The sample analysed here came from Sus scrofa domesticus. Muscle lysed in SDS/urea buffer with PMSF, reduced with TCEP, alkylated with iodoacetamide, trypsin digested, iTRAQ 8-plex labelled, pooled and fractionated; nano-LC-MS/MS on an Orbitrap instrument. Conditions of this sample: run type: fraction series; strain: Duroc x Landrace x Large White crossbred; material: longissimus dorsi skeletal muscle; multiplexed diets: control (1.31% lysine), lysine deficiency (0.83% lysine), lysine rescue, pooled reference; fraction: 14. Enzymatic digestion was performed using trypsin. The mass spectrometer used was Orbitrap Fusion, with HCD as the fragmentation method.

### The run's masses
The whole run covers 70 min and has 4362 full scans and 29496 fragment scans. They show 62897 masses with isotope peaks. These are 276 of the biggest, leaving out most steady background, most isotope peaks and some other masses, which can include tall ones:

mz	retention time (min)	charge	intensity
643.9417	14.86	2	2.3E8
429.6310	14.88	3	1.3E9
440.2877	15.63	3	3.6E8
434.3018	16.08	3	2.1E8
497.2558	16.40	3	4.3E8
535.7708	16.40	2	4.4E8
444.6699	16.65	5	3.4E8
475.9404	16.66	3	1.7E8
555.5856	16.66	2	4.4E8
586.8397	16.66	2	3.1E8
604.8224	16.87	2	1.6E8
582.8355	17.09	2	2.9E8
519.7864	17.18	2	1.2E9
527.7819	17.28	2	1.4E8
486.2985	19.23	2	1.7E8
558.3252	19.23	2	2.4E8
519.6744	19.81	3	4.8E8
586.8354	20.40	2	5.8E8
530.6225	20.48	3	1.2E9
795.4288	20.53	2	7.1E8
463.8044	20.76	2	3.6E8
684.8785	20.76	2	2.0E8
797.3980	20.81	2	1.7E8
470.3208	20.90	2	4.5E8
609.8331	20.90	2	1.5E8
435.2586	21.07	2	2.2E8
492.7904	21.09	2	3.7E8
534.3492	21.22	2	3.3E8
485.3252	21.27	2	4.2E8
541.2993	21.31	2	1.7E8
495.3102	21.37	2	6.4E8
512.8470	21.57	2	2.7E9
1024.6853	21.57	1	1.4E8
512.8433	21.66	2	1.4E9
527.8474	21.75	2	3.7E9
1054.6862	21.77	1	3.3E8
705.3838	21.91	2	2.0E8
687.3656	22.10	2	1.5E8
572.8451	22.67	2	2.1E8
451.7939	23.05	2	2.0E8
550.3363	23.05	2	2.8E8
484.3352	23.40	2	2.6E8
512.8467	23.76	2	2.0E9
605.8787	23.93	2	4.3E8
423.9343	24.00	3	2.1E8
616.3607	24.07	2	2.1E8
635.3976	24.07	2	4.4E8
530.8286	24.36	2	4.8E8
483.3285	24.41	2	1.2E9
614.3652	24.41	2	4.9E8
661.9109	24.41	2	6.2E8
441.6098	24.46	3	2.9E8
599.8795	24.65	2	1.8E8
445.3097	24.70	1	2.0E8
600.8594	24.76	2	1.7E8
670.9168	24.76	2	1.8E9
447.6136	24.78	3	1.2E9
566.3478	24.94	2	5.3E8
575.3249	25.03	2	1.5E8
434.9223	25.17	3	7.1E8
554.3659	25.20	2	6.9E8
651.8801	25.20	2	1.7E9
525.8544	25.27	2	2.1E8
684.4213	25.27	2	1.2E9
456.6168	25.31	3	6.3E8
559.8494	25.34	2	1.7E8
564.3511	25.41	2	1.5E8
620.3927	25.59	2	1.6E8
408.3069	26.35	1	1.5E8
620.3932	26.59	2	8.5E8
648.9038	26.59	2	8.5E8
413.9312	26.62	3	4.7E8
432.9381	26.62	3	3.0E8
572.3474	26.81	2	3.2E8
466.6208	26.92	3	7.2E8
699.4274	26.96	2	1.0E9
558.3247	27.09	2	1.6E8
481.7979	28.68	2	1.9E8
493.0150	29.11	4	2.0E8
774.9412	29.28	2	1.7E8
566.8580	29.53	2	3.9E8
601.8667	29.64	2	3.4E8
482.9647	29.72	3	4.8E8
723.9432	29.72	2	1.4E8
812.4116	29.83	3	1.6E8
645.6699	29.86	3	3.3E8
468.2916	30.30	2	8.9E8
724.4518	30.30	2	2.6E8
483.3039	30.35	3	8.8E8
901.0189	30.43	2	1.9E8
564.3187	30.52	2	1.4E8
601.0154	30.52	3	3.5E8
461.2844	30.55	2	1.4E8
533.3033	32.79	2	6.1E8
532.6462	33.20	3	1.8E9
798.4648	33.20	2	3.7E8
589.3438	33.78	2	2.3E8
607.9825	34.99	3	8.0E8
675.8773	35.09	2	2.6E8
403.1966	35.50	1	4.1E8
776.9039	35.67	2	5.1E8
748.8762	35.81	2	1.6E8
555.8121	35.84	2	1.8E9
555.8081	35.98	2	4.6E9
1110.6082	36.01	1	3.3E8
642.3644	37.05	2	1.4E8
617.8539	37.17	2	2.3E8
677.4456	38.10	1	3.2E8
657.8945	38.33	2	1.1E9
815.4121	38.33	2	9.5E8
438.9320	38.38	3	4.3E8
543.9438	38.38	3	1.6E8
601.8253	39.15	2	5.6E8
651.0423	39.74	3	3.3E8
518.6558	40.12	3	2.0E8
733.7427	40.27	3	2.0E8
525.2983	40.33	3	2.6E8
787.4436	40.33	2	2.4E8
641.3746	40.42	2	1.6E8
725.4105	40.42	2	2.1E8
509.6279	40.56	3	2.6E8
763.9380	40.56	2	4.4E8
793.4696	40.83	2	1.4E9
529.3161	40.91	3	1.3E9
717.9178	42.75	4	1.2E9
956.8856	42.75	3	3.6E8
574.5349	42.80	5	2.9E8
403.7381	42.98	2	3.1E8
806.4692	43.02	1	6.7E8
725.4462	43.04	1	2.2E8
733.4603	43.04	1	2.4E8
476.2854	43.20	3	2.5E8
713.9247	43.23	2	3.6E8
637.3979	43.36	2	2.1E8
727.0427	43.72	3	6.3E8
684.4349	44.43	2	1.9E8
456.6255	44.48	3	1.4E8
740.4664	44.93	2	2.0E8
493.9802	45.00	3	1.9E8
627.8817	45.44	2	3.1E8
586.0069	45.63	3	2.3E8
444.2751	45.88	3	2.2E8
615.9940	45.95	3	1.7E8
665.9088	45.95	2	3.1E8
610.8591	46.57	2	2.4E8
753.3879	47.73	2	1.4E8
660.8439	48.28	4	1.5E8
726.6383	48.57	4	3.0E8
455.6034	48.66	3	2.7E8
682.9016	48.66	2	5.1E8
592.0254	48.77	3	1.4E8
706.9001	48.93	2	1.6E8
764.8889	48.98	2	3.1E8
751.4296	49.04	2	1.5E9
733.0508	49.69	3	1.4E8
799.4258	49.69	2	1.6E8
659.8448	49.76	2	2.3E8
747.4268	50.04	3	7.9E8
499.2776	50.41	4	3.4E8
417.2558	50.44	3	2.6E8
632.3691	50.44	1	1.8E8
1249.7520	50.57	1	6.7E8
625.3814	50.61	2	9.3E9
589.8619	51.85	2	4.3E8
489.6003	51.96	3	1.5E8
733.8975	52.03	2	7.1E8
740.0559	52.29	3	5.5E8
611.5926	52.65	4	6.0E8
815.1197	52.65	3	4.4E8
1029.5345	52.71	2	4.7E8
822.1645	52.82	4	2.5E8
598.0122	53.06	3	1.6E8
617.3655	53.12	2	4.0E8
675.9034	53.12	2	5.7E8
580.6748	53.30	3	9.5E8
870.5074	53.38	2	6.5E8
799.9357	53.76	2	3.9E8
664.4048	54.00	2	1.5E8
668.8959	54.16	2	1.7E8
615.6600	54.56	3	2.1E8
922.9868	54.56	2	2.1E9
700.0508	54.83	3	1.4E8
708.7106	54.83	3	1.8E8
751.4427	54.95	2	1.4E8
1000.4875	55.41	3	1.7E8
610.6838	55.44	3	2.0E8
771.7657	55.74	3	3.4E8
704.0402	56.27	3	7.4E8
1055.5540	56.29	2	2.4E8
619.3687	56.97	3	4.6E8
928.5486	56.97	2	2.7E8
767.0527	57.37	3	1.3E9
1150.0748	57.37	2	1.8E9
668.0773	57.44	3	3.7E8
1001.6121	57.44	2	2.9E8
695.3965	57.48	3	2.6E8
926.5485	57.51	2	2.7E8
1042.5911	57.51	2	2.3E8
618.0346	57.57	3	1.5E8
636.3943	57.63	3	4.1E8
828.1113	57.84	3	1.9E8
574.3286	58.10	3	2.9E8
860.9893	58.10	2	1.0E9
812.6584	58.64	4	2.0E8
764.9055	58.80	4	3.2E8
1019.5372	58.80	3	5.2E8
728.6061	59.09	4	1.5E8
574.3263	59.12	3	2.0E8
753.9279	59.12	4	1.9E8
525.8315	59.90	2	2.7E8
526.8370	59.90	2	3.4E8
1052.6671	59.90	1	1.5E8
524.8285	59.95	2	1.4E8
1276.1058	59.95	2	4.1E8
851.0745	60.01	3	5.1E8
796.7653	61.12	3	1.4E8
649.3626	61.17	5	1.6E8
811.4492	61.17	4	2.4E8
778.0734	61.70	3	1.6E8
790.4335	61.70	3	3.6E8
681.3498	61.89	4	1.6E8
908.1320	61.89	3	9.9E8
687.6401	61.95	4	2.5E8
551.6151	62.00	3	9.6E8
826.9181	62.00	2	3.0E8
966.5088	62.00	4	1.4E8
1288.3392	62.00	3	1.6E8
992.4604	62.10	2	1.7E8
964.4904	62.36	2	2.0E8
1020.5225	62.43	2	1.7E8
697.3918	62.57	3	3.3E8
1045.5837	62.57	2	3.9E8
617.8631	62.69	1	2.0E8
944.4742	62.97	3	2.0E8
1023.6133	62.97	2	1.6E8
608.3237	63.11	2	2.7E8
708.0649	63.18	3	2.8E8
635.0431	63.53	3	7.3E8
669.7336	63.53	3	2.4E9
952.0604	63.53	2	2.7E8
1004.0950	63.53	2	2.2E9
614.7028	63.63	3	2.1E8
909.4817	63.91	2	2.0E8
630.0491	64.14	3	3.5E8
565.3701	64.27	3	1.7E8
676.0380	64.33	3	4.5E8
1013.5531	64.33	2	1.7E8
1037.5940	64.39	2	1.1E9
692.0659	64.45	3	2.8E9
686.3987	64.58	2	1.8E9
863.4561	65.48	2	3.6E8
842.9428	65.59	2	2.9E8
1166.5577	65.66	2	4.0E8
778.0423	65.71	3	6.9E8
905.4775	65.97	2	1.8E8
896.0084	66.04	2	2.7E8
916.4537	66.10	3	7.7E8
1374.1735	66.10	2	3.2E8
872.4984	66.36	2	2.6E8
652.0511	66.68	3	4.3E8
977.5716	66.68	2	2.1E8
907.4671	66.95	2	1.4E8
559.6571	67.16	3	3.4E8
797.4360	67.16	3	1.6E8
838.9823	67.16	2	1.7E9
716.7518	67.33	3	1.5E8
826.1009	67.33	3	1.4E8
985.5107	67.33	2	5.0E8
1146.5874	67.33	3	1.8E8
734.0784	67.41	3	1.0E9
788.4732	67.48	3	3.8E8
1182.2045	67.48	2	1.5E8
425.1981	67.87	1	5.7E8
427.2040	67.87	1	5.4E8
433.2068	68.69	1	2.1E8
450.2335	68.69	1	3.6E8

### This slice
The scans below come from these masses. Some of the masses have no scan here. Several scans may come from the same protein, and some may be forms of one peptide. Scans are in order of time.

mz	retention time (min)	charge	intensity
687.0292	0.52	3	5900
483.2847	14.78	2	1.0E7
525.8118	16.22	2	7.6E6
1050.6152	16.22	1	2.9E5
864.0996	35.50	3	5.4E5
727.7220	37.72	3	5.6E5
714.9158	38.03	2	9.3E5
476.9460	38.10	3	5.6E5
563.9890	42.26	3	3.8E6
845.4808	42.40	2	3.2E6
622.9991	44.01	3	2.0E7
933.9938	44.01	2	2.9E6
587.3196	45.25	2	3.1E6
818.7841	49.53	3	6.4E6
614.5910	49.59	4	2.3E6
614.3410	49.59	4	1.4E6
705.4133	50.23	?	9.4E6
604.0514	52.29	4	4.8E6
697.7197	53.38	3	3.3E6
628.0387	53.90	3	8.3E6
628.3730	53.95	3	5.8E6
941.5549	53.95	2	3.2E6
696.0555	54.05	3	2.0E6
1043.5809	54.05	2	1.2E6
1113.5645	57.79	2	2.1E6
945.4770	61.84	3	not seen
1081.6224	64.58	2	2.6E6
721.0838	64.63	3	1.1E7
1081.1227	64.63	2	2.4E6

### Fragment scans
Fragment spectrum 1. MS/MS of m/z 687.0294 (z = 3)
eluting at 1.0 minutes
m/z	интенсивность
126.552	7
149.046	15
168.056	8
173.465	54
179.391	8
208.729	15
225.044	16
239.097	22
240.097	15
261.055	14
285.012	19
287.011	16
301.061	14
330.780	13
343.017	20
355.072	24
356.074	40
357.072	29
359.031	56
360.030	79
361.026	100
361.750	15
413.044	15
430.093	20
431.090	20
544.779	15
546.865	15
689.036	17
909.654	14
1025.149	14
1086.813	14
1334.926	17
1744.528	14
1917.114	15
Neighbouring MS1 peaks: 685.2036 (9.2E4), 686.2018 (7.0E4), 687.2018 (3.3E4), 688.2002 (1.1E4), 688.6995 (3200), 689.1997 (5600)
Fragment assignments: no ion series assigned
Best match: unknown

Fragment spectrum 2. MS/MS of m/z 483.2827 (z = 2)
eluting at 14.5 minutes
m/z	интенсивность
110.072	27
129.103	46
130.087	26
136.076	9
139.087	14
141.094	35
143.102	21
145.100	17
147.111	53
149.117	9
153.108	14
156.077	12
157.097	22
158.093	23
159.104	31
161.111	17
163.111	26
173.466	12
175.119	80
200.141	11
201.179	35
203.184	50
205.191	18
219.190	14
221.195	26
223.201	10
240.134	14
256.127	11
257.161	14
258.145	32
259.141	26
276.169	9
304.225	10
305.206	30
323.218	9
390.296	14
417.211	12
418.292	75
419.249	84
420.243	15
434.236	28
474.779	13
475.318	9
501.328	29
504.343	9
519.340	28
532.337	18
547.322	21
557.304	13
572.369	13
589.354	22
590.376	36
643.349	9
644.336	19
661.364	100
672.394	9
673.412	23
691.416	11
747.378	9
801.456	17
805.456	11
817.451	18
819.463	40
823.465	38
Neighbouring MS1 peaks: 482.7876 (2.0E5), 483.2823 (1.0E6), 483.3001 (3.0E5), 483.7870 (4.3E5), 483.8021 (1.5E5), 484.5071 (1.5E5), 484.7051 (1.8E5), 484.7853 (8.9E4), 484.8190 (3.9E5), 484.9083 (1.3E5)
Fragment assignments:
y1 175.119
y2 276.169
y4 434.236
b1 418.292
b2 475.318
b3 532.337
b4 589.354
y1-NH3 158.093
y2-NH3 259.141
y4-NH3 417.211
b5-H2O 672.394
a1 390.296
a3 504.343
precursor-NH3²⁺ 474.779
Best match: [iTRAQ8plex]-LGGGTTR 99%
Source protein: Collagen alpha-1(XIV) chain (A0A480NIR7)

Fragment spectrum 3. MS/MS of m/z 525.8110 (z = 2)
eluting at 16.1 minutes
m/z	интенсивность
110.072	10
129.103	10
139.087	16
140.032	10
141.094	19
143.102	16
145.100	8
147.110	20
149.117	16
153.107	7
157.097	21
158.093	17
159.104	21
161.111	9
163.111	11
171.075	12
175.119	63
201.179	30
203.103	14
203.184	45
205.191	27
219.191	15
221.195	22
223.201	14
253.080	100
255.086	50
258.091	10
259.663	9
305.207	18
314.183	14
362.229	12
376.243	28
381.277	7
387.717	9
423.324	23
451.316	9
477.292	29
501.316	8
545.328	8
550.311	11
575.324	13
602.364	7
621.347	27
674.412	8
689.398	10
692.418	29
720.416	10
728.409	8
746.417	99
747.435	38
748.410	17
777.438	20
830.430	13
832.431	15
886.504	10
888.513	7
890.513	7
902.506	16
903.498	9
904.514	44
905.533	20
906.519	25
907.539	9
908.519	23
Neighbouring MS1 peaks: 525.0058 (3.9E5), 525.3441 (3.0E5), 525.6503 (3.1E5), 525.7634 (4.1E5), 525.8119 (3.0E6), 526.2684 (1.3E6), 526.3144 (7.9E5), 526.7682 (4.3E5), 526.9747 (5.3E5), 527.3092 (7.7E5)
Fragment assignments:
y1 175.119
y5 501.316
y6 602.364
y7 689.398
b1 362.229
b3 550.311
b4 621.347
b5 720.416
b6 777.438
y1-NH3 158.093
y3-NH3 314.183
a5 692.418
Best match: [iTRAQ8plex]-GSTAVGVR 99%
Source protein: Proteasome subunit alpha type (PSMA7, A0A8D1GFG8)

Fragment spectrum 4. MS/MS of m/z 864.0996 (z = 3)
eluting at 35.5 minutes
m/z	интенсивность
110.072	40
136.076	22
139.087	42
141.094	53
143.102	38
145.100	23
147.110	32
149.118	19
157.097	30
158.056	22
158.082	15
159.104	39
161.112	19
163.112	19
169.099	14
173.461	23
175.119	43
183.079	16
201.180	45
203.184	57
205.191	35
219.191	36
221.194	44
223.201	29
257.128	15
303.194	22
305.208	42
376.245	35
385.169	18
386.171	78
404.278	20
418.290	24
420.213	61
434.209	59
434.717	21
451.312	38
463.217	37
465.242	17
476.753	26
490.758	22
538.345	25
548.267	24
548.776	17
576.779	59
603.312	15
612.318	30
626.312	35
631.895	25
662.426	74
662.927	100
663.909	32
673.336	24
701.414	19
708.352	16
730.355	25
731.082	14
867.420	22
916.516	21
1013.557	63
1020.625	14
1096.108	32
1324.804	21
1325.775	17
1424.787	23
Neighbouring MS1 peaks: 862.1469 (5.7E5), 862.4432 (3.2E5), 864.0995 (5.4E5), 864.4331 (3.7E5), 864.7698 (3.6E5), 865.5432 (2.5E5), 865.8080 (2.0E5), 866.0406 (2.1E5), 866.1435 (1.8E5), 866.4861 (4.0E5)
Fragment assignments:
y1 451.312
y2 538.345
y3 701.414
y6 916.516
y7 1013.557
b1 465.242
b3 673.336
b4 730.355
b5 867.420
b5²⁺ 434.209
b6²⁺ 490.758
b7²⁺ 548.267
b8²⁺ 576.779
b9²⁺ 626.312
imm. H 110.072
imm. Y 136.076
Best match: [iTRAQ8plex]-C[Carbamidomethyl]HAGHLN[Deamidated]GVYYPGGTYSK[iTRAQ8plex] 99%
Source protein: Fibrinogen gamma chain (FGG, A0A8D1JIK3)

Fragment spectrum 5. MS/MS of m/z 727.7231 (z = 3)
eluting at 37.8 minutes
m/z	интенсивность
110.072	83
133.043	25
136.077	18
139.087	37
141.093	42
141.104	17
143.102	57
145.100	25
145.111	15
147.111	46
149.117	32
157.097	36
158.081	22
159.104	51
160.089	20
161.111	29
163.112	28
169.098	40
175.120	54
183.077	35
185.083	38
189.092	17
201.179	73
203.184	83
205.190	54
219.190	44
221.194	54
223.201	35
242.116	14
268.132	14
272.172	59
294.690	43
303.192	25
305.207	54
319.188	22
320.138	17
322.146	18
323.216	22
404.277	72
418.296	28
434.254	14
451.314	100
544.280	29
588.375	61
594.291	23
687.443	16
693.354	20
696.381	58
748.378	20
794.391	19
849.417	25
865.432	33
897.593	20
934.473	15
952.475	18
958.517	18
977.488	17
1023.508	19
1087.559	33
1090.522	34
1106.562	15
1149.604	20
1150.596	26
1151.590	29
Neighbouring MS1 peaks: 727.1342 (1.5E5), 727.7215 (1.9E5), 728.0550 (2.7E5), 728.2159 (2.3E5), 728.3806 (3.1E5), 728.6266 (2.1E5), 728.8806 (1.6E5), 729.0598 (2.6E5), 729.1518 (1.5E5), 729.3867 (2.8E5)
Fragment assignments:
y1 451.314
y2 588.375
y2²⁺ 294.690
y3 687.443
y5 897.593
b1 404.277
b3 693.354
b4 794.391
b5 865.432
b6 952.475
b7 1023.508
b6-H2O 934.473
b8-H2O 1106.562
imm. H 110.072
imm. C(cam) 133.043
Best match: [iTRAQ8plex]-VC[Carbamidomethyl]ETASATC[Carbamidomethyl]PLVHK[iTRAQ8plex] 99%
Source protein: Collagen alpha-1(XIV) chain (A0A480NIR7)

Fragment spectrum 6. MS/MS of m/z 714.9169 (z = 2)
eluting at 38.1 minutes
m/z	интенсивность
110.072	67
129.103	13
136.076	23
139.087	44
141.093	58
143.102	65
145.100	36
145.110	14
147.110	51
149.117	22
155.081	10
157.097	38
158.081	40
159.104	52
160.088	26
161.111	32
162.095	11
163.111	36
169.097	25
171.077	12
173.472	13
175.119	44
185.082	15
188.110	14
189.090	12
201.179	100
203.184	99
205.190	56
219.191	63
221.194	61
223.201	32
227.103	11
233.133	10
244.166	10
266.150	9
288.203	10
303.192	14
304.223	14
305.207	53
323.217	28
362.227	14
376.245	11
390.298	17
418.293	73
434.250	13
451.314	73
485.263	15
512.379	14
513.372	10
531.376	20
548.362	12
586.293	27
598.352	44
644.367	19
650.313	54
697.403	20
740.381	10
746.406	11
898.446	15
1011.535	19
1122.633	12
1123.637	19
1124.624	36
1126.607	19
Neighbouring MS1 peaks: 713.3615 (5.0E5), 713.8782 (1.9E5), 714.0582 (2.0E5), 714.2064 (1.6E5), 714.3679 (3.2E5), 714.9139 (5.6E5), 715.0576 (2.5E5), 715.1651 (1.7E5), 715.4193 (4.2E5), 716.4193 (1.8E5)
Fragment assignments:
y1 451.314
y3 740.381
y5 898.446
y6 1011.535
b1 418.293
b2 531.376
a1 390.298
intact tag 305.207
Best match: [iTRAQ8plex]-ILSAC[Carbamidomethyl]EK[iTRAQ8plex] 85%
Source protein: Coatomer subunit alpha (A0A8D1HYW8)

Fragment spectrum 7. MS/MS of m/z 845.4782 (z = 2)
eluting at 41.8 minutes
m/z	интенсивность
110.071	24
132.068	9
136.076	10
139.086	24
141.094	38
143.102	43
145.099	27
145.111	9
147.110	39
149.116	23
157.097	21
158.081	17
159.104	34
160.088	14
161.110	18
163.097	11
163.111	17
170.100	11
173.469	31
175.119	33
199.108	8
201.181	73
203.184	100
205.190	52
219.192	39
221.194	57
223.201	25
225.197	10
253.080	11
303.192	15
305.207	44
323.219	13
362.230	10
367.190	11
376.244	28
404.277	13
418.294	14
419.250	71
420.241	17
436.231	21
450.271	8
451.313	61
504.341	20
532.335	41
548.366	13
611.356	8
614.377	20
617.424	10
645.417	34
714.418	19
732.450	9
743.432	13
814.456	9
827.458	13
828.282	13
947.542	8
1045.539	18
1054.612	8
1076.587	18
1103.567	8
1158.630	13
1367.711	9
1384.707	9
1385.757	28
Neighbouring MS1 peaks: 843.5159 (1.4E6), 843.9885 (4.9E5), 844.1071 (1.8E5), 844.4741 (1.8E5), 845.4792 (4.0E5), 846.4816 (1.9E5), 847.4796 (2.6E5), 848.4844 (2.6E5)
Fragment assignments:
y1 451.313
y2 614.377
y3 743.432
y6 1045.539
y7 1158.630
b1 419.250
b2 532.335
b3 645.417
b4 732.450
b6 947.542
b7 1076.587
a2 504.341
a3 617.424
imm. Y 136.076
Best match: [iTRAQ8plex]-NLLSNTEYK[iTRAQ8plex] 99%
Source protein: Collagen alpha-1(XIV) chain (A0A480NIR7)

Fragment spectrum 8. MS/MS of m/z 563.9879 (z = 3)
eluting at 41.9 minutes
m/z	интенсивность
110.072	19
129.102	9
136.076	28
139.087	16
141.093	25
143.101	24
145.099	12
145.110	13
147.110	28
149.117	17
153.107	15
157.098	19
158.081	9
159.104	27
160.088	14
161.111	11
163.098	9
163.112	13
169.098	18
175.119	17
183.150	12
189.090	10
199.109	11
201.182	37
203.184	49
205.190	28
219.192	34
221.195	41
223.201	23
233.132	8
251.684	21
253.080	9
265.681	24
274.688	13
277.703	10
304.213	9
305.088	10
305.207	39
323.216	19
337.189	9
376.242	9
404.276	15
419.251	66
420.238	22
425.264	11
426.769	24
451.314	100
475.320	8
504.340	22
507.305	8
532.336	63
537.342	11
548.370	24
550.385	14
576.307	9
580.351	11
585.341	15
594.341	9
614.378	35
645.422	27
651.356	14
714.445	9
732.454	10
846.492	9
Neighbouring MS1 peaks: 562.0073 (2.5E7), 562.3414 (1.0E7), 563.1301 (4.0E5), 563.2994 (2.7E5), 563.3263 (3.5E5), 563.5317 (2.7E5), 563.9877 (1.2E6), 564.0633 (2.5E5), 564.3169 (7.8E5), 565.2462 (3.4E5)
The same neutral mass as scan 7, in a different charge state and at about the same time. Shared peaks include that scan's b1, b2, b3, b4, y1 and y2.
Fragment assignments:
y1 451.314
y2 614.378
b1 419.251
b2 532.336
b3 645.422
b4 732.454
b5 846.492
b4-H2O 714.445
a2 504.340
imm. Y 136.076
Best match: [iTRAQ8plex]-NLLSNTEYK[iTRAQ8plex] 99%
Source protein: Collagen alpha-1(XIV) chain (A0A480NIR7)

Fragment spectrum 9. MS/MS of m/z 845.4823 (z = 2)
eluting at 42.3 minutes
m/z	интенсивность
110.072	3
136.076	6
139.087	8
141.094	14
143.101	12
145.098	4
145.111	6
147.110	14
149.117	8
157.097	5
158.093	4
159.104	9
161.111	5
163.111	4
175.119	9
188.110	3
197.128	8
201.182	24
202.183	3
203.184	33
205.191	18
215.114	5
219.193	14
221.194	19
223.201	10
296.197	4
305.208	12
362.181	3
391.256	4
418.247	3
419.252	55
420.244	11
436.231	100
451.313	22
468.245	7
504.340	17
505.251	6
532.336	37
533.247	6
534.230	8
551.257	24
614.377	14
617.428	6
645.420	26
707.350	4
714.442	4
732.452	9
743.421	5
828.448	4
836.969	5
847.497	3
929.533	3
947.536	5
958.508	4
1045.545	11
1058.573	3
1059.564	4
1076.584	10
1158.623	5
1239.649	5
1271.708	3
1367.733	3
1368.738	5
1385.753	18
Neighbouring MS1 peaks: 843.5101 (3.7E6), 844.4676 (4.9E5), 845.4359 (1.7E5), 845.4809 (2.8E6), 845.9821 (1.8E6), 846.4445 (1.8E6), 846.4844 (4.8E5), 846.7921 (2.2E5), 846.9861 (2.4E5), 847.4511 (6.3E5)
Same neutral mass as scan 8, at another charge and at about the same time. Shared peaks include that scan's b1, b2, b3, b4, y1 and y2.
Fragment assignments:
y1 451.313
y2 614.377
y3 743.421
y5 958.508
y6 1045.545
y7 1158.623
y8 1271.708
b1 419.252
b2 532.336
b3 645.420
b4 732.452
b6 947.536
b7 1076.584
b8 1239.649
b4-H2O 714.442
b6-H2O 929.533
b7-H2O 1058.573
b7-NH3 1059.564
a1 391.256
a2 504.340
a3 617.428
precursor-NH3²⁺ 836.969
imm. Y 136.076
Best match: [iTRAQ8plex]-NLLSNTEYK[iTRAQ8plex] 99%
Source protein: Collagen alpha-1(XIV) chain (A0A480NIR7)

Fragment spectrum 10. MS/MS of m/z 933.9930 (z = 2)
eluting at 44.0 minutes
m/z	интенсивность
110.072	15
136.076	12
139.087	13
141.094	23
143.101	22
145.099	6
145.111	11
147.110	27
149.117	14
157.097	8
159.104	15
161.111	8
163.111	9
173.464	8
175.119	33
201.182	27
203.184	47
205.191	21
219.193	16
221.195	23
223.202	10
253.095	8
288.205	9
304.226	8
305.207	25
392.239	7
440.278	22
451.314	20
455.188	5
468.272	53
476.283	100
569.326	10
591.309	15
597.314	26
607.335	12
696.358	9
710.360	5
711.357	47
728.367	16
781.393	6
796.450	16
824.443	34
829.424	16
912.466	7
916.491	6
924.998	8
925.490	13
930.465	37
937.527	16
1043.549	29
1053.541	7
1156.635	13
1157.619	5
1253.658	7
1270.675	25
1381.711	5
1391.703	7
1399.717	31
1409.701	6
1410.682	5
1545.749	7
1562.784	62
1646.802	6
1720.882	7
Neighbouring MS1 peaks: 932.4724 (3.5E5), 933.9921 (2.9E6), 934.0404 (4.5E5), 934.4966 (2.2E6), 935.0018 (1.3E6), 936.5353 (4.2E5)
Fragment assignments:
y1 175.119
y2 288.205
y4 476.283
y5 591.309
y6 728.367
y7 829.424
y8 930.465
y9 1043.549
y10 1156.635
y11 1270.675
y12 1399.717
b1 468.272
b2 597.314
b3 711.357
b4 824.443
b5 937.527
b9 1391.703
b9²⁺ 696.358
y6-H2O 710.360
y8-H2O 912.466
y11-NH3 1253.658
y12-H2O 1381.711
b11-NH3 1562.784
b11-H2O²⁺ 781.393
a1 440.278
a2 569.326
a4 796.450
precursor-H2O²⁺ 924.998
precursor-NH3²⁺ 925.490
internal HD 253.095
internal TTHD 455.188
imm. H 110.072
imm. Y 136.076
Best match: [iTRAQ8plex]-YENLITTHDSTIR 99%
Source protein: Fibrinogen gamma chain (FGG, A0A8D1JIK3)

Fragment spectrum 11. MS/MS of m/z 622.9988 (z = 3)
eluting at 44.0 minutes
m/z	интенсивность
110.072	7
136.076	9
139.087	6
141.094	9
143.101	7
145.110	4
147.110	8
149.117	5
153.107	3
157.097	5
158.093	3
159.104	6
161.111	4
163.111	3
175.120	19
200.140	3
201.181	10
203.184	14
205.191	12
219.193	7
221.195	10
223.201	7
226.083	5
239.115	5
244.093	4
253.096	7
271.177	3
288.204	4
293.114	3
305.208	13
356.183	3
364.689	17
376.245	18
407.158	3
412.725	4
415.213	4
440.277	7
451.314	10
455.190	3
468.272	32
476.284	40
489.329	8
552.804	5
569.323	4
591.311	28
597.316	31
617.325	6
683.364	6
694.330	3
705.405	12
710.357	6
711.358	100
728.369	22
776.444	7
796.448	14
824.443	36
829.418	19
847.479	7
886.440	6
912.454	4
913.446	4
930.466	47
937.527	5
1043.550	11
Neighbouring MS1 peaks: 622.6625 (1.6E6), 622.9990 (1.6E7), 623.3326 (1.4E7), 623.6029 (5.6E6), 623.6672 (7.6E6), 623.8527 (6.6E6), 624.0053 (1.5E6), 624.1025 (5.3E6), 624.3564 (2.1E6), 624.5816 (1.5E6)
Same neutral mass as scan 10, at another charge and at about the same time. The peaks in common include that scan's y1, y2, y4, y5, y6, y7, y8 and y9.
Fragment assignments:
y1 175.120
y2 288.204
y4 476.284
y5 591.311
y6 728.369
y6²⁺ 364.689
y7 829.418
y7²⁺ 415.213
y8 930.466
y9 1043.550
b1 468.272
b2 597.316
b3 711.358
b4 824.443
b5 937.527
y1-NH3 158.093
y2-NH3 271.177
y6-H2O 710.357
y8-H2O 912.454
y8-NH3 913.446
b3-NH3 694.330
a1 440.277
a2 569.323
a3 683.364
a4 796.448
precursor-NH3³⁺ 617.325
internal EN-H2O 226.083
internal TH 239.115
internal EN 244.093
internal HD 253.096
internal TTHD 455.190
imm. H 110.072
imm. Y 136.076
Best match: [iTRAQ8plex]-YENLITTHDSTIR 99%
Source protein: Fibrinogen gamma chain (FGG, A0A8D1JIK3)

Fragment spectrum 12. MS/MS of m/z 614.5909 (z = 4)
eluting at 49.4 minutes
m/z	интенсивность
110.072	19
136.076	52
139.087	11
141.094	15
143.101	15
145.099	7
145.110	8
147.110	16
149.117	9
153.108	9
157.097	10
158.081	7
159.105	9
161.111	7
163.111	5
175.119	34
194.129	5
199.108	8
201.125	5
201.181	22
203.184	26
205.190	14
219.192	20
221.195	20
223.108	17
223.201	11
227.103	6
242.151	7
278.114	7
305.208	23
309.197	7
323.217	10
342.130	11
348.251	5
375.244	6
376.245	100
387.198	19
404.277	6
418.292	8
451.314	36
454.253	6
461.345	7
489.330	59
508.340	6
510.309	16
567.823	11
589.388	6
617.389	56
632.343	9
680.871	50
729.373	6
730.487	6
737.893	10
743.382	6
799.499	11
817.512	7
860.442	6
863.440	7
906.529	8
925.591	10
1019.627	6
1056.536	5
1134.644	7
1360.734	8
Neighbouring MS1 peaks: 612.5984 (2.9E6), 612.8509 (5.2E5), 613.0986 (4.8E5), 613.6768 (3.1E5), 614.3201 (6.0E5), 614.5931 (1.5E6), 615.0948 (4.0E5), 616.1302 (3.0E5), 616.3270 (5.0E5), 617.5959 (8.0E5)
Fragment assignments:
y1 175.119
y3 387.198
y5 906.529
y6 1019.627
y6²⁺ 510.309
y7 1134.644
y7²⁺ 567.823
y8²⁺ 632.343
y9 1360.734
y9²⁺ 680.871
y9³⁺ 454.253
y10²⁺ 737.893
b1 376.245
b2 489.330
b3 617.389
b4 730.487
b5 817.512
y10-NH3²⁺ 729.373
b5-H2O 799.499
a1 348.251
a2 461.345
a3 589.388
internal PE-CO 199.108
internal IS 201.125
internal PE 227.103
internal IQ 242.151
internal YN 278.114
internal PED 342.130
imm. Y 136.076
Best match: [iTRAQ8plex]-AIQISYNPEDLSK[iTRAQ8plex]PDR selected as M+1 98%
Source protein: Fibrinogen gamma chain (FGG, A0A8D1JIK3)

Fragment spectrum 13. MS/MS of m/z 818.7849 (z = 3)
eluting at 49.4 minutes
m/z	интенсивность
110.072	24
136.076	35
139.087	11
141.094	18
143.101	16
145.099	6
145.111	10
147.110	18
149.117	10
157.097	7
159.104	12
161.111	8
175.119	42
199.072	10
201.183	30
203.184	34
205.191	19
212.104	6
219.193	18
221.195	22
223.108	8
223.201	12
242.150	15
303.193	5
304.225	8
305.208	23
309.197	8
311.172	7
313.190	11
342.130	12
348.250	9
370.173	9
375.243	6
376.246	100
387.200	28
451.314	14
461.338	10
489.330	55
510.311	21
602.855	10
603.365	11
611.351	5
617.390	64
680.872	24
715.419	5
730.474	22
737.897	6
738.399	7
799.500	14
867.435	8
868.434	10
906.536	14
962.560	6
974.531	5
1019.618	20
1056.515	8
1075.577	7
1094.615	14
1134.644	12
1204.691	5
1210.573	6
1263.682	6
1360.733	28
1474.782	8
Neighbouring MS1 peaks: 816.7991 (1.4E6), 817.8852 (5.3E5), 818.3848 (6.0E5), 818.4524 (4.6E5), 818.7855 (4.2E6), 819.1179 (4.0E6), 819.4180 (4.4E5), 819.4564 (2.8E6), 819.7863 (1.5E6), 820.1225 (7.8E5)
Fragment assignments:
y1 175.119
y3 387.200
y5 906.536
y6 1019.618
y6²⁺ 510.311
y7 1134.644
y8 1263.682
y9 1360.733
y9²⁺ 680.872
y10 1474.782
y10²⁺ 737.897
b1 376.246
b2 489.330
b3 617.390
b4 730.474
b7 1094.615
y3-NH3 370.173
b5-H2O 799.500
b6-H2O 962.560
a1 348.250
a2 461.338
internal NP 212.104
internal IQ 242.150
internal PED 342.130
imm. Y 136.076
y10²⁺+i 738.399
Best match: [iTRAQ8plex]-AIQISYNPEDLSK[iTRAQ8plex]PDR 99%
Source protein: Fibrinogen gamma chain (FGG, A0A8D1JIK3)

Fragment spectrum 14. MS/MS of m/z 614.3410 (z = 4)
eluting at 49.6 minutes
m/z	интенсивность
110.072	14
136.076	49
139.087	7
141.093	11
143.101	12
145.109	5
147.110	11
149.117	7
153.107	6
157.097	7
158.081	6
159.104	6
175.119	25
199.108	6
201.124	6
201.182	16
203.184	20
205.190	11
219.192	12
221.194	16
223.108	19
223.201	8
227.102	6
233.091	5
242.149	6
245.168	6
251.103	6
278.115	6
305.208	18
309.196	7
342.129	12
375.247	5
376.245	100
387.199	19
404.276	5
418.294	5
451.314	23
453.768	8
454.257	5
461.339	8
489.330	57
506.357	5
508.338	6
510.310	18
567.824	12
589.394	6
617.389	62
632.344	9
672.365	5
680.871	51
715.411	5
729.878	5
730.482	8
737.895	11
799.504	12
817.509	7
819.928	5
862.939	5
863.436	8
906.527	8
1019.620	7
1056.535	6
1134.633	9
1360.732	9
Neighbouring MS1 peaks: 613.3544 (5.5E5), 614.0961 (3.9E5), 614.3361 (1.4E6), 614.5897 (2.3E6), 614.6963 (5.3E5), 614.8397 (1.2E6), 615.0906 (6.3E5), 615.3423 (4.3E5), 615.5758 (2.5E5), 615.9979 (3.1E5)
The same neutral mass as scan 13, in a different charge state and at about the same time. Recurring here: that scan's y3, y5, y6, y6²⁺, y7, y9, y9²⁺ and y10²⁺.
Fragment assignments:
y1 175.119
y3 387.199
y5 906.527
y5²⁺ 453.768
y6 1019.620
y6²⁺ 510.310
y7 1134.633
y7²⁺ 567.824
y8²⁺ 632.344
y9 1360.732
y9²⁺ 680.871
y9³⁺ 454.257
y10²⁺ 737.895
y12²⁺ 862.939
b1 376.245
b2 489.330
b3 617.389
b4 730.482
b5 817.509
y9-NH3²⁺ 672.365
b5-H2O 799.504
a2 461.339
a3 589.394
internal PE-CO 199.108
internal IS 201.124
internal SY-CO 223.108
internal PE 227.102
internal SY-H2O 233.091
internal IQ 242.149
internal SY 251.103
internal YN 278.115
internal PED 342.129
imm. Y 136.076
y12²⁺+i 863.436
Best match: [iTRAQ8plex]-AIQISYNPEDLSK[iTRAQ8plex]PDR 99%
Source protein: Fibrinogen gamma chain (FGG, A0A8D1JIK3)

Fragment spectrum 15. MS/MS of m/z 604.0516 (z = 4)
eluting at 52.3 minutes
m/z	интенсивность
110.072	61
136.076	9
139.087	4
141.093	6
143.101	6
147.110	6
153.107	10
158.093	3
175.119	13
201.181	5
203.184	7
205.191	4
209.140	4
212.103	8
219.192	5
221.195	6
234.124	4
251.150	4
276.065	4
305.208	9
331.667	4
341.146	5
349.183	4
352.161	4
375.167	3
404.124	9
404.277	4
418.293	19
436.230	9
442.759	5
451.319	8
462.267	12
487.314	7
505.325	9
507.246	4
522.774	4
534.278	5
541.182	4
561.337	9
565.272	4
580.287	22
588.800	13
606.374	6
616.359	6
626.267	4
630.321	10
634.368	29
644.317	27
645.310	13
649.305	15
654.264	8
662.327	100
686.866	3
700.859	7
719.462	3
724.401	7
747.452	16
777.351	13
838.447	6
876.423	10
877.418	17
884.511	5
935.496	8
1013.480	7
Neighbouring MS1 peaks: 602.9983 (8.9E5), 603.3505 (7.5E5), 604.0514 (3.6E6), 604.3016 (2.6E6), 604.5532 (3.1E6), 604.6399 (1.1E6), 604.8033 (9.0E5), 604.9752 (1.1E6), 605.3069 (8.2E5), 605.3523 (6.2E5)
Fragment assignments:
y1 175.119
y3 436.230
y4 565.272
y5 662.327
y5²⁺ 331.667
y6 777.351
y7 876.423
y8 1013.480
y8²⁺ 507.246
b1 418.293
b2 505.325
b3 634.368
b4 747.452
b5 884.511
b5²⁺ 442.759
b6²⁺ 522.774
b7²⁺ 580.287
b8²⁺ 644.317
b9²⁺ 700.859
y1-NH3 158.093
b2-H2O 487.314
b3-H2O 616.359
a3 606.374
a4 719.462
internal LH 251.150
internal C[Carbamidomethyl]D 276.065
internal PEN 341.146
internal HVD 352.161
internal C[Carbamidomethyl]DQ 404.124
internal HC[Carbamidomethyl]DQ 541.182
imm. H 110.072
Best match: [iTRAQ8plex]-LSELHC[Carbamidomethyl]DQLHVDPENFR 99%
Source protein: Hemoglobin subunit beta (HBB, P02067) (or a close relative)
Another precursor seems to contribute: [iTRAQ8plex]-GGDDLDPNYVLSSR, 3+, precursor 604.64. Ions: y3 349.183, y4 462.267, b3 534.278, y5 561.337, b4 649.305, y6 724.401, b6 877.418, y8 935.496

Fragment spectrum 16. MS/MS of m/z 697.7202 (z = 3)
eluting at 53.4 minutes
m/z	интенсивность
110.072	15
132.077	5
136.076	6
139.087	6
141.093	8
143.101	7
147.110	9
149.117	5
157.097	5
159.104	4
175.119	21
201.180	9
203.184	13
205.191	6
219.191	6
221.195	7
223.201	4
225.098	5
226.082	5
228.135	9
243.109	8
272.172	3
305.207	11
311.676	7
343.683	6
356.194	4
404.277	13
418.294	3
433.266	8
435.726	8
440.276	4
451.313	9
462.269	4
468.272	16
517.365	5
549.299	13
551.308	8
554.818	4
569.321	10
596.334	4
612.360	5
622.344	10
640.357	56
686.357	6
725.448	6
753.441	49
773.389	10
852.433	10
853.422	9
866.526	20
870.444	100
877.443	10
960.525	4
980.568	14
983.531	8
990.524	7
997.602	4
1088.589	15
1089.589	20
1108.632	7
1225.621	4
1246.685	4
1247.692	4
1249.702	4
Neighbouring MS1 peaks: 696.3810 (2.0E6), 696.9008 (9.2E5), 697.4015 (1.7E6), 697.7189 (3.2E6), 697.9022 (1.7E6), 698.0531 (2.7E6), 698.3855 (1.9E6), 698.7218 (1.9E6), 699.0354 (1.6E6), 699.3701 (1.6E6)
Fragment assignments:
y1 175.119
y4 462.269
y5 549.299
y6 686.357
y6²⁺ 343.683
y7 773.389
y8 870.444
y8²⁺ 435.726
y9 983.531
y11 1225.621
b1 468.272
b2 569.321
b3 640.357
b4 753.441
b5 866.526
b6 980.568
b7 1108.632
y8-H2O 852.433
y8-NH3 853.422
b2-H2O 551.308
b3-H2O 622.344
a1 440.276
a3 612.360
a4 725.448
internal SH 225.098
internal LN 228.135
internal NQ 243.109
internal LNQ 356.194
imm. H 110.072
imm. Y 136.076
Best match: [iTRAQ8plex]-YTAILNQIPSHSSSIR 99%
Source protein: Collagen alpha-1(XIV) chain (A0A480NIR7)

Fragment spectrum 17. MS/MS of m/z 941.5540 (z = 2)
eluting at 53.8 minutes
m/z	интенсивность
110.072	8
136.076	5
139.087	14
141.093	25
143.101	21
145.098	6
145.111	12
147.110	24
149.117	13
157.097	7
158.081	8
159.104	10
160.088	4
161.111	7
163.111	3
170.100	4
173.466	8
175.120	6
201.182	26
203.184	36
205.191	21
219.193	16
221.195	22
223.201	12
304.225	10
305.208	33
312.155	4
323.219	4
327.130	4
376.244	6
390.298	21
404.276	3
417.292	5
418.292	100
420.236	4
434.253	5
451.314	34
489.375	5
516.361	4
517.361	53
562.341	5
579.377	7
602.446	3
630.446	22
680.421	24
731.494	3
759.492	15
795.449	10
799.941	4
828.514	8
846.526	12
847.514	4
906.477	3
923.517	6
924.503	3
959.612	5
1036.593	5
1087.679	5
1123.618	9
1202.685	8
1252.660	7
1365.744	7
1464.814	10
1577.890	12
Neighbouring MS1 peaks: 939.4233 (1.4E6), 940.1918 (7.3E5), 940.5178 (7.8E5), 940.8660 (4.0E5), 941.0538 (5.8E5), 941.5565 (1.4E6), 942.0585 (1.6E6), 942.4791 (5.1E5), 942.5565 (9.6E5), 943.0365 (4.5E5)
Fragment assignments:
y1 451.314
y2 579.377
y3 680.421
y4 795.449
y5 923.517
y6 1036.593
y7 1123.618
y8 1252.660
y9 1365.744
y10 1464.814
b1 418.292
b2 517.361
b3 630.446
b4 759.492
b5 846.526
b6 959.612
b7 1087.679
b8 1202.685
y2-NH3 562.341
y5-NH3 906.477
b5-H2O 828.514
a1 390.298
a2 489.375
a3 602.446
a4 731.494
Best match: [iTRAQ8plex]-IVIESLQDTQK[iTRAQ8plex] 99%
Source protein: Collagen alpha-1(XIV) chain (A0A480NIR7)

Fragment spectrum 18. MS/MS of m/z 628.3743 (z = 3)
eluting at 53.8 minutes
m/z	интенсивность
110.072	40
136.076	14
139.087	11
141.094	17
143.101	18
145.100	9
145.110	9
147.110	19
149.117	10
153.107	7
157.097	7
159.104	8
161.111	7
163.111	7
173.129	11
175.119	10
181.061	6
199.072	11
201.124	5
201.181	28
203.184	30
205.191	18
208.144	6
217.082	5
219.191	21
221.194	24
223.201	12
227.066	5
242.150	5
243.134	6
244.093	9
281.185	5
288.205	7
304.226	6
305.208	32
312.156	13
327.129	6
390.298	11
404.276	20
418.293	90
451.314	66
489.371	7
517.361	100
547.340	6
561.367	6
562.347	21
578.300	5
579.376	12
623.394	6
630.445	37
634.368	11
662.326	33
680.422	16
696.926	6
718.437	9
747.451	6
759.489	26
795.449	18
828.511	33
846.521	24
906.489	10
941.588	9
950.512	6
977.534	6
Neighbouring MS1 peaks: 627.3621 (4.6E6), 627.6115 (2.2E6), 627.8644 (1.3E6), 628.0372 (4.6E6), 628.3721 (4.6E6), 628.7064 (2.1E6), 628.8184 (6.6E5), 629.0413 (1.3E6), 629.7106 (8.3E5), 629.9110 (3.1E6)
Fragment assignments:
y1 451.314
y2 579.376
y3 680.422
y4 795.449
b1 418.293
b2 517.361
b3 630.445
b4 759.489
b5 846.521
y2-H2O 561.367
y2-NH3 562.347
y5-NH3 906.489
b5-H2O 828.511
b6-H2O 941.588
a1 390.298
a2 489.371
internal SL-CO 173.129
internal ES-H2O 199.072
internal SL 201.124
internal ES 217.082
internal LQ 242.150
internal IE 243.134
internal QD 244.093
Best match: [iTRAQ8plex]-IVIESLQDTQK[iTRAQ8plex] selected as M+1 99%
Source protein: Collagen alpha-1(XIV) chain (A0A480NIR7)

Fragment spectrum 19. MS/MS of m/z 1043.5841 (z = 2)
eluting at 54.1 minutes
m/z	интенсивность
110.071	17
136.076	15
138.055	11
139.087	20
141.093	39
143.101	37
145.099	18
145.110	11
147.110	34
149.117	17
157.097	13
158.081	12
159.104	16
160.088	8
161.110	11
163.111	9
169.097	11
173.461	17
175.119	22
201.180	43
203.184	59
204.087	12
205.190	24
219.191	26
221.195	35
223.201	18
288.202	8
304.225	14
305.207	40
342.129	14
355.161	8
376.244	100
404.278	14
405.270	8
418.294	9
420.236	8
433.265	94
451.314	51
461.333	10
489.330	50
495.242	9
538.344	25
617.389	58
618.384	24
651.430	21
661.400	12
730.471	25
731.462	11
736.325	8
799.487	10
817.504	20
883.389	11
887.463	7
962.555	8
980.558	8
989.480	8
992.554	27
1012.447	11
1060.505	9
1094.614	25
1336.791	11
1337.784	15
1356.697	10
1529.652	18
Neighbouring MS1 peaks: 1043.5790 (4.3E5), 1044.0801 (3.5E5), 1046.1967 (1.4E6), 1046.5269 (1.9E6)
Compared with scan 13, this peptide measures about 368.18 Da lighter. Shared peaks include that scan's b1, b2, b3, b4 and b7. Shifted by that mass: that scan's y5 to 538.344 (y2 here), y6 to 651.430 (y3 here), y9 to 992.554 (y6 here).
Fragment assignments:
y1 451.314
y2 538.344
y3 651.430
y6 992.554
y9 1356.697
b1 376.244
b2 489.330
b3 617.389
b4 730.471
b5 817.504
b6 980.558
b7 1094.614
b5-H2O 799.487
b6-H2O 962.555
a2 461.333
internal PED 342.129
imm. Y 136.076
Best match: [iTRAQ8plex]-AIQISYNPEDLSK[iTRAQ8plex] 99%
Source protein: Fibrinogen gamma chain (FGG, A0A8D1JIK3)

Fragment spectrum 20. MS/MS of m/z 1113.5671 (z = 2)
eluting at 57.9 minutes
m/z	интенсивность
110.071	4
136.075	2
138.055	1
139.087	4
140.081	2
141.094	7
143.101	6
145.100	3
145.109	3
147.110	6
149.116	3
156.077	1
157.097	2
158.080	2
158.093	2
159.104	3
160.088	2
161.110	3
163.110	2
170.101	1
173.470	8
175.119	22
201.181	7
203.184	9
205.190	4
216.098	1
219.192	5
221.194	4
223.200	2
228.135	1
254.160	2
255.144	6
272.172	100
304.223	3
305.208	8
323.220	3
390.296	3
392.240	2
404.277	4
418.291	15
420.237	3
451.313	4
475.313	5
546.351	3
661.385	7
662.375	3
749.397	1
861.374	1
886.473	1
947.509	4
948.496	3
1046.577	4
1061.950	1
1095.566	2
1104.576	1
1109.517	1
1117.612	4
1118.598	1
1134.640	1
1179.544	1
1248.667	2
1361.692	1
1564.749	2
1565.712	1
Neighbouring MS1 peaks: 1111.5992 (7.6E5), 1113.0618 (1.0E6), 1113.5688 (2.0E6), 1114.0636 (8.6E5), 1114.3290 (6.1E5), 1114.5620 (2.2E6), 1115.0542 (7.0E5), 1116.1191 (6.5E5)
Fragment assignments:
y1 175.119
y2 272.172
y10 1179.544
y14 1564.749
b1 418.291
b2 475.313
b3 546.351
b4 661.385
b7 947.509
b8 1046.577
b9 1117.612
b10 1248.667
y1-NH3 158.093
y2-H2O 254.160
y2-NH3 255.144
y7-NH3 861.374
a1 390.296
internal QV 228.135
Best match: [iTRAQ8plex]-IGADGTQVAMVQFTDDPR selected as M+1 99%
Source protein: Collagen alpha-1(XIV) chain (A0A480NIR7)

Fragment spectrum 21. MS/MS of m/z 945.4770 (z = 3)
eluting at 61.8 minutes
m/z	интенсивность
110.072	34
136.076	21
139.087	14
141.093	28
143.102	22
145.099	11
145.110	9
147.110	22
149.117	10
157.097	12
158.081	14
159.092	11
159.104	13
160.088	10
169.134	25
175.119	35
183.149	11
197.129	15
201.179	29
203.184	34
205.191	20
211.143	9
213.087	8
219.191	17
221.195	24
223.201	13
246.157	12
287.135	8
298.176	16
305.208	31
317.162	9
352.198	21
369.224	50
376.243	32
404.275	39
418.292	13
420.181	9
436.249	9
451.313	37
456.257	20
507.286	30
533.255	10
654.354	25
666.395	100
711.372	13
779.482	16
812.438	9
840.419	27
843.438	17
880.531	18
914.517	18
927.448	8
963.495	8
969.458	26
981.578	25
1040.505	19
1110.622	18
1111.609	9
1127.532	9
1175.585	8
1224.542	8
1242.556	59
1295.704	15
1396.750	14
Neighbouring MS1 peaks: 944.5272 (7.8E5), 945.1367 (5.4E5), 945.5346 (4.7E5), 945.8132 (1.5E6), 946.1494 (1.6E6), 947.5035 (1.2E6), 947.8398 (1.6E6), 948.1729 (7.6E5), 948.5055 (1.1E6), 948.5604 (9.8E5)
Fragment assignments:
y1 175.119
y3 369.224
y4 456.257
y6 666.395
y7 779.482
y8 880.531
y9 981.578
y10 1110.622
y12 1295.704
y13 1396.750
b1 376.243
b2 507.286
b3 654.354
b4 711.372
b5 840.419
b6 969.458
b7 1040.505
b8 1127.532
b9 1242.556
y3-NH3 352.198
b9-H2O 1224.542
internal PV-CO 169.134
internal LP-CO 183.149
internal PV 197.129
internal LP 211.143
internal DP 213.087
internal TGQ 287.135
internal PVT 298.176
Best match: [iTRAQ8plex]-AMFGEEASDPVTGQETTLPLSPPR 99%
Source protein: Collagen alpha-1(XIV) chain (A0A480NIR7)

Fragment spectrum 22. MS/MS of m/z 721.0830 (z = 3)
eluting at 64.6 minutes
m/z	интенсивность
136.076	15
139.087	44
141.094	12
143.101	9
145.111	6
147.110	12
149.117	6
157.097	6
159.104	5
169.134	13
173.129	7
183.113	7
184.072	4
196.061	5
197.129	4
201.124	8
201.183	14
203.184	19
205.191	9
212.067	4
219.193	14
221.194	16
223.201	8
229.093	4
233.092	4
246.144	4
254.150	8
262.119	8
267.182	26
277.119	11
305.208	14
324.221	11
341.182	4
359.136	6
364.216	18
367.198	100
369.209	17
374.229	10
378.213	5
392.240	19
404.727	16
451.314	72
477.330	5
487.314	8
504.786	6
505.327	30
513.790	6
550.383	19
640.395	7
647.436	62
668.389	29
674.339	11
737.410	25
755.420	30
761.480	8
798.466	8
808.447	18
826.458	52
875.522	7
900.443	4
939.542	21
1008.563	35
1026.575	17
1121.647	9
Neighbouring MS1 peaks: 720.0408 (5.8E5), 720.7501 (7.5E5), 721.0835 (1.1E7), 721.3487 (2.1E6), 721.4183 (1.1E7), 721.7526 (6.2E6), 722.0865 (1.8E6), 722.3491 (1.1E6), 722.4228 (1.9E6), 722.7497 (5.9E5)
Fragment assignments:
y1 451.314
y2 550.383
y3 647.436
y3²⁺ 324.221
y4 761.480
y5 875.522
b1 392.240
b2 505.327
b3 668.389
b4 755.420
b5 826.458
b6 939.542
b7 1026.575
y2-NH3²⁺ 267.182
b2-H2O 487.314
b4-H2O 737.410
b5-H2O 808.447
b7-H2O 1008.563
b8-H2O 1121.647
a2 477.330
a3 640.395
a5 798.466
internal PV-CO 169.134
internal IS-CO 173.129
internal IS-H2O 183.113
internal PV 197.129
internal IS 201.124
internal NN 229.093
internal FN 262.119
imm. Y 136.076
Best match: [iTRAQ8plex]-SLYSAISLFNNPVK[iTRAQ8plex] 99%
Source protein: Asporin (ASPN, A0A8D1VZA0)

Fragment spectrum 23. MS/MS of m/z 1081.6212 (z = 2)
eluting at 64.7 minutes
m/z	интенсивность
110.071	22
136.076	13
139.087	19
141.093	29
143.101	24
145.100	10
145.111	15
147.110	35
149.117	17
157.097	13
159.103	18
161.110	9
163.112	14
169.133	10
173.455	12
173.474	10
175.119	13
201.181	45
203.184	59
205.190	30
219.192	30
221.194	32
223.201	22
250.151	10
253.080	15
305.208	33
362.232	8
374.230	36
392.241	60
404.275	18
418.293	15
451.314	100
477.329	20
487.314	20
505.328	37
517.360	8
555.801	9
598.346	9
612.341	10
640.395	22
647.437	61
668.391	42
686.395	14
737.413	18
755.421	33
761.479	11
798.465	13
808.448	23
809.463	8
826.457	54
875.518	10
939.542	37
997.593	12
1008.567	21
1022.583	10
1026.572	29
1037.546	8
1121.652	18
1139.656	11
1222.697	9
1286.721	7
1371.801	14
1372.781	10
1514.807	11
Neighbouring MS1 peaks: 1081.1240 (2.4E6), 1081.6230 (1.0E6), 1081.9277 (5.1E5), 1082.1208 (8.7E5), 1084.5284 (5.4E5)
Fragment assignments:
y1 451.314
y3 647.437
y4 761.479
y5 875.518
y6 1022.583
y8 1222.697
b1 392.241
b2 505.328
b3 668.391
b4 755.421
b5 826.457
b6 939.542
b7 1026.572
b8 1139.656
b9 1286.721
b11 1514.807
b2-H2O 487.314
b4-H2O 737.413
b5-H2O 808.448
b7-H2O 1008.567
b8-H2O 1121.652
a2 477.329
a3 640.395
a5 798.465
imm. Y 136.076
Best match: [iTRAQ8plex]-SLYSAISLFNNPVK[iTRAQ8plex] selected as M+1 99%
Source protein: Asporin (ASPN, A0A8D1VZA0)

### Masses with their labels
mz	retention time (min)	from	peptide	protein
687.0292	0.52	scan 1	unknown	-
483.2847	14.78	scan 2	[iTRAQ8plex]-LGGGTTR	Collagen alpha-1(XIV) chain (A0A480NIR7)
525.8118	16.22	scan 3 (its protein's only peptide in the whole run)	[iTRAQ8plex]-GSTAVGVR	PSMA7 (rests on one peptide)
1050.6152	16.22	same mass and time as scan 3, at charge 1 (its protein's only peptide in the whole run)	[iTRAQ8plex]-GSTAVGVR	PSMA7 (rests on one peptide)
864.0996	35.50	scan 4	[iTRAQ8plex]-C[Carbamidomethyl]HAGHLN[Deamidated]GVYYPGGTYSK[iTRAQ8plex]	FGG
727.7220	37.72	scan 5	[iTRAQ8plex]-VC[Carbamidomethyl]ETASATC[Carbamidomethyl]PLVHK[iTRAQ8plex]	Collagen alpha-1(XIV) chain (A0A480NIR7)
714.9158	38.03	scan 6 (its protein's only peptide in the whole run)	[iTRAQ8plex]-ILSAC[Carbamidomethyl]EK[iTRAQ8plex]	Coatomer subunit alpha (A0A8D1HYW8) (rests on one peptide)
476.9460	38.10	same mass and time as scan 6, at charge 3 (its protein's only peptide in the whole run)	[iTRAQ8plex]-ILSAC[Carbamidomethyl]EK[iTRAQ8plex]	Coatomer subunit alpha (A0A8D1HYW8) (rests on one peptide)
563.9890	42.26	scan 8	[iTRAQ8plex]-NLLSNTEYK[iTRAQ8plex]	Collagen alpha-1(XIV) chain (A0A480NIR7)
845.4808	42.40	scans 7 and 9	[iTRAQ8plex]-NLLSNTEYK[iTRAQ8plex]	Collagen alpha-1(XIV) chain (A0A480NIR7)
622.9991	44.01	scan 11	[iTRAQ8plex]-YENLITTHDSTIR	FGG
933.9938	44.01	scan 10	[iTRAQ8plex]-YENLITTHDSTIR	FGG
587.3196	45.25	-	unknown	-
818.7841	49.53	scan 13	[iTRAQ8plex]-AIQISYNPEDLSK[iTRAQ8plex]PDR	FGG
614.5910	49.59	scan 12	[iTRAQ8plex]-AIQISYNPEDLSK[iTRAQ8plex]PDR selected as M+1	FGG
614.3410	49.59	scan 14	[iTRAQ8plex]-AIQISYNPEDLSK[iTRAQ8plex]PDR	FGG
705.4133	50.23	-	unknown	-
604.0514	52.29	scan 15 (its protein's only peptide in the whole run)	[iTRAQ8plex]-LSELHC[Carbamidomethyl]DQLHVDPENFR	HBB (or a close relative) (rests on one peptide)
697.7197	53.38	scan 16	[iTRAQ8plex]-YTAILNQIPSHSSSIR	Collagen alpha-1(XIV) chain (A0A480NIR7)
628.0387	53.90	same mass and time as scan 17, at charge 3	[iTRAQ8plex]-IVIESLQDTQK[iTRAQ8plex]	Collagen alpha-1(XIV) chain (A0A480NIR7)
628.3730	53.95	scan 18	[iTRAQ8plex]-IVIESLQDTQK[iTRAQ8plex] selected as M+1	Collagen alpha-1(XIV) chain (A0A480NIR7)
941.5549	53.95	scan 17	[iTRAQ8plex]-IVIESLQDTQK[iTRAQ8plex]	Collagen alpha-1(XIV) chain (A0A480NIR7)
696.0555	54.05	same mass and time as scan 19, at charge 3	[iTRAQ8plex]-AIQISYNPEDLSK[iTRAQ8plex]	FGG
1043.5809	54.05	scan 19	[iTRAQ8plex]-AIQISYNPEDLSK[iTRAQ8plex]	FGG
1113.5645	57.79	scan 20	[iTRAQ8plex]-IGADGTQVAMVQFTDDPR selected as M+1	Collagen alpha-1(XIV) chain (A0A480NIR7)
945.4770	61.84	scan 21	[iTRAQ8plex]-AMFGEEASDPVTGQETTLPLSPPR	Collagen alpha-1(XIV) chain (A0A480NIR7)
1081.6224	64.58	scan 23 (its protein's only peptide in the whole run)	[iTRAQ8plex]-SLYSAISLFNNPVK[iTRAQ8plex] selected as M+1	ASPN (rests on one peptide)
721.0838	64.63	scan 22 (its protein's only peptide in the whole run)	[iTRAQ8plex]-SLYSAISLFNNPVK[iTRAQ8plex]	ASPN (rests on one peptide)
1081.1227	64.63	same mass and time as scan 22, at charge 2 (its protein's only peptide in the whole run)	[iTRAQ8plex]-SLYSAISLFNNPVK[iTRAQ8plex]	ASPN (rests on one peptide)

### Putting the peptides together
- Scans 2, 5, 7, 8, 9, 16, 17, 18, 20 and 21: 7 peptides of Collagen alpha-1(XIV) chain (A0A480NIR7). These scans cover residues 516-539, 797-805, 950-960, 965-971, 1065-1082, 1209-1222 and 1635-1650 of its 1796 residues.
- Scans 4, 10, 11, 12, 13, 14 and 19: 4 peptides of Fibrinogen gamma chain (FGG, A0A8D1JIK3). These scans cover residues 90-105, 123-135 and 366-383 of its 454 residues.